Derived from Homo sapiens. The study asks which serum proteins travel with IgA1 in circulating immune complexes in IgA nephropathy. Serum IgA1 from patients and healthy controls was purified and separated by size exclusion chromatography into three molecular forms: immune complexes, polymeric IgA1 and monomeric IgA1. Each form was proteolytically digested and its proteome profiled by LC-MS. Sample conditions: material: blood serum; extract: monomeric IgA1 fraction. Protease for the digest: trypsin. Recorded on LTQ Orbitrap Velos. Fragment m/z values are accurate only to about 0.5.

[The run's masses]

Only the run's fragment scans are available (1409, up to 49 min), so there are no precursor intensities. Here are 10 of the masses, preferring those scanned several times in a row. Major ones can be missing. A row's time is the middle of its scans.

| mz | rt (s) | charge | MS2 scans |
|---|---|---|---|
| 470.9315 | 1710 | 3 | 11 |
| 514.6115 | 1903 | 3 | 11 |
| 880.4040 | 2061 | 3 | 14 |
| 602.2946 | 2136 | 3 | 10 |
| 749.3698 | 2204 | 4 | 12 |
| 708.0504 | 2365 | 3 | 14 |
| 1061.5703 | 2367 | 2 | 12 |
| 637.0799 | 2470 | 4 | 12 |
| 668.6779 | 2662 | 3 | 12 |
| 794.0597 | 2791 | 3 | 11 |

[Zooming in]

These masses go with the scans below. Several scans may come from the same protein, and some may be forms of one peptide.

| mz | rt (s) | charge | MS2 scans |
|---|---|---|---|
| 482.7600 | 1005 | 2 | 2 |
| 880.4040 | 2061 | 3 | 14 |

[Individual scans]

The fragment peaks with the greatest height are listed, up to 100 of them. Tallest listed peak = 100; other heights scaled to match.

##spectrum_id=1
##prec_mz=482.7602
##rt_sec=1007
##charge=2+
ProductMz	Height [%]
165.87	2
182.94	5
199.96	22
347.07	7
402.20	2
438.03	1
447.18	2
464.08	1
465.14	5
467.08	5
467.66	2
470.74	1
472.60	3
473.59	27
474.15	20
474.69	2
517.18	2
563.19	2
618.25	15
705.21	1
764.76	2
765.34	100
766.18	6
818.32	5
Peak assignments: {"347.07": "y3", "618.25": "b5", "705.21": "b6", "818.32": "b7", "199.96": "a2", "473.59": "p-H2O²⁺"}
Candidates, best first:
1. LNQFDSIK 0.25
2. AKM[Oxidation]SAELAK 0.15

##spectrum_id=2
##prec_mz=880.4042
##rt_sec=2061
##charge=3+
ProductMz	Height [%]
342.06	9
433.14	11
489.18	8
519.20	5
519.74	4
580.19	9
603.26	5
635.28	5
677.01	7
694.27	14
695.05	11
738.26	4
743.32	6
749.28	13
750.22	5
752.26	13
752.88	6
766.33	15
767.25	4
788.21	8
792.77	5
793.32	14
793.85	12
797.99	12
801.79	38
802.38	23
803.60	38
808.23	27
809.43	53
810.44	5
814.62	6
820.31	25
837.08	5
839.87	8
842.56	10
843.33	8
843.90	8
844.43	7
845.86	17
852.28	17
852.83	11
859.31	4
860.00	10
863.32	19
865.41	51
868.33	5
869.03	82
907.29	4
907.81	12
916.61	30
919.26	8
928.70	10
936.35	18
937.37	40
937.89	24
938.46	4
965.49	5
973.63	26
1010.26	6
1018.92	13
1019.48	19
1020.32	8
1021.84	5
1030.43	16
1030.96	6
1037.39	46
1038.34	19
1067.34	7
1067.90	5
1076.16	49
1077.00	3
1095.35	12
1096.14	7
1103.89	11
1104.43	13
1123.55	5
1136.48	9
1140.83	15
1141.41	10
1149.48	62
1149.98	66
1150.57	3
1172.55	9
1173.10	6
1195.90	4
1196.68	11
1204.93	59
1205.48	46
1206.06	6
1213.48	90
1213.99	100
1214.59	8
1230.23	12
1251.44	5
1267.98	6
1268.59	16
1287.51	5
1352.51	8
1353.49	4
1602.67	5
Peak assignments: {"433.14": "y3", "580.19": "y4", "694.27": "y5", "808.23": "y6", "936.35": "y7", "1037.39": "y8", "519.20": "y8²⁺", "1136.48": "y9", "1251.44": "y10", "1352.51": "y11", "937.37": "y16²⁺", "1018.92": "y17²⁺", "1076.16": "y18²⁺", "1149.98": "y19²⁺", "1213.99": "y20²⁺", "809.43": "y20³⁺", "842.56": "y21³⁺", "342.06": "b3", "489.18": "b4", "603.26": "b5", "766.33": "b6", "863.32": "b7", "1287.51": "b11", "752.26": "b13²⁺", "1602.67": "b14", "801.79": "b14²⁺", "852.28": "b15²⁺", "916.61": "b16²⁺", "973.63": "b17²⁺", "1030.43": "b18²⁺", "1104.43": "b19²⁺", "1172.55": "b20²⁺", "919.26": "y7-NH3", "749.28": "b6-NH3", "635.28": "b11-H2O²⁺", "743.32": "b13-H2O²⁺", "738.26": "a6", "820.31": "y14²⁺ or b21³⁺", "750.22": "b6-NH3 M+1", "767.25": "b6 M+1", "1038.34": "y8 M+1", "1353.49": "y11 M+1"}
Candidates, best first:
1. NVQFNYPHTSVTDVTQNNFHNY 0.99

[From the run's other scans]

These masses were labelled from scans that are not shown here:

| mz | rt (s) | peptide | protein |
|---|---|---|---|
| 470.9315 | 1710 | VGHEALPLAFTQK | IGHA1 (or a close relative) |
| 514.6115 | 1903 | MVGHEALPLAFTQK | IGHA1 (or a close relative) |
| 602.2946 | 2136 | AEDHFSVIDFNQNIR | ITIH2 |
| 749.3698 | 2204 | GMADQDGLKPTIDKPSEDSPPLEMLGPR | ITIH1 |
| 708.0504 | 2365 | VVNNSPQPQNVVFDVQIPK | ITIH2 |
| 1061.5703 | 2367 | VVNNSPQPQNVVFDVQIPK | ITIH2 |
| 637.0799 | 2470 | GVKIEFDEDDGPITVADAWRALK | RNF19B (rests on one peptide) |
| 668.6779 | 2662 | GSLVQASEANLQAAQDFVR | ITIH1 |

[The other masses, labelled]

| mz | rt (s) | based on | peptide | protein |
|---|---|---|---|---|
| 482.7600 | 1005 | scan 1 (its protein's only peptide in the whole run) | LNQFDSIK (only a guess) | CHD9, if the peptide is right (rests on one peptide) |
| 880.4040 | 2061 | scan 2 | NVQFNYPHTSVTDVTQNNFHNY | ITIH2 |
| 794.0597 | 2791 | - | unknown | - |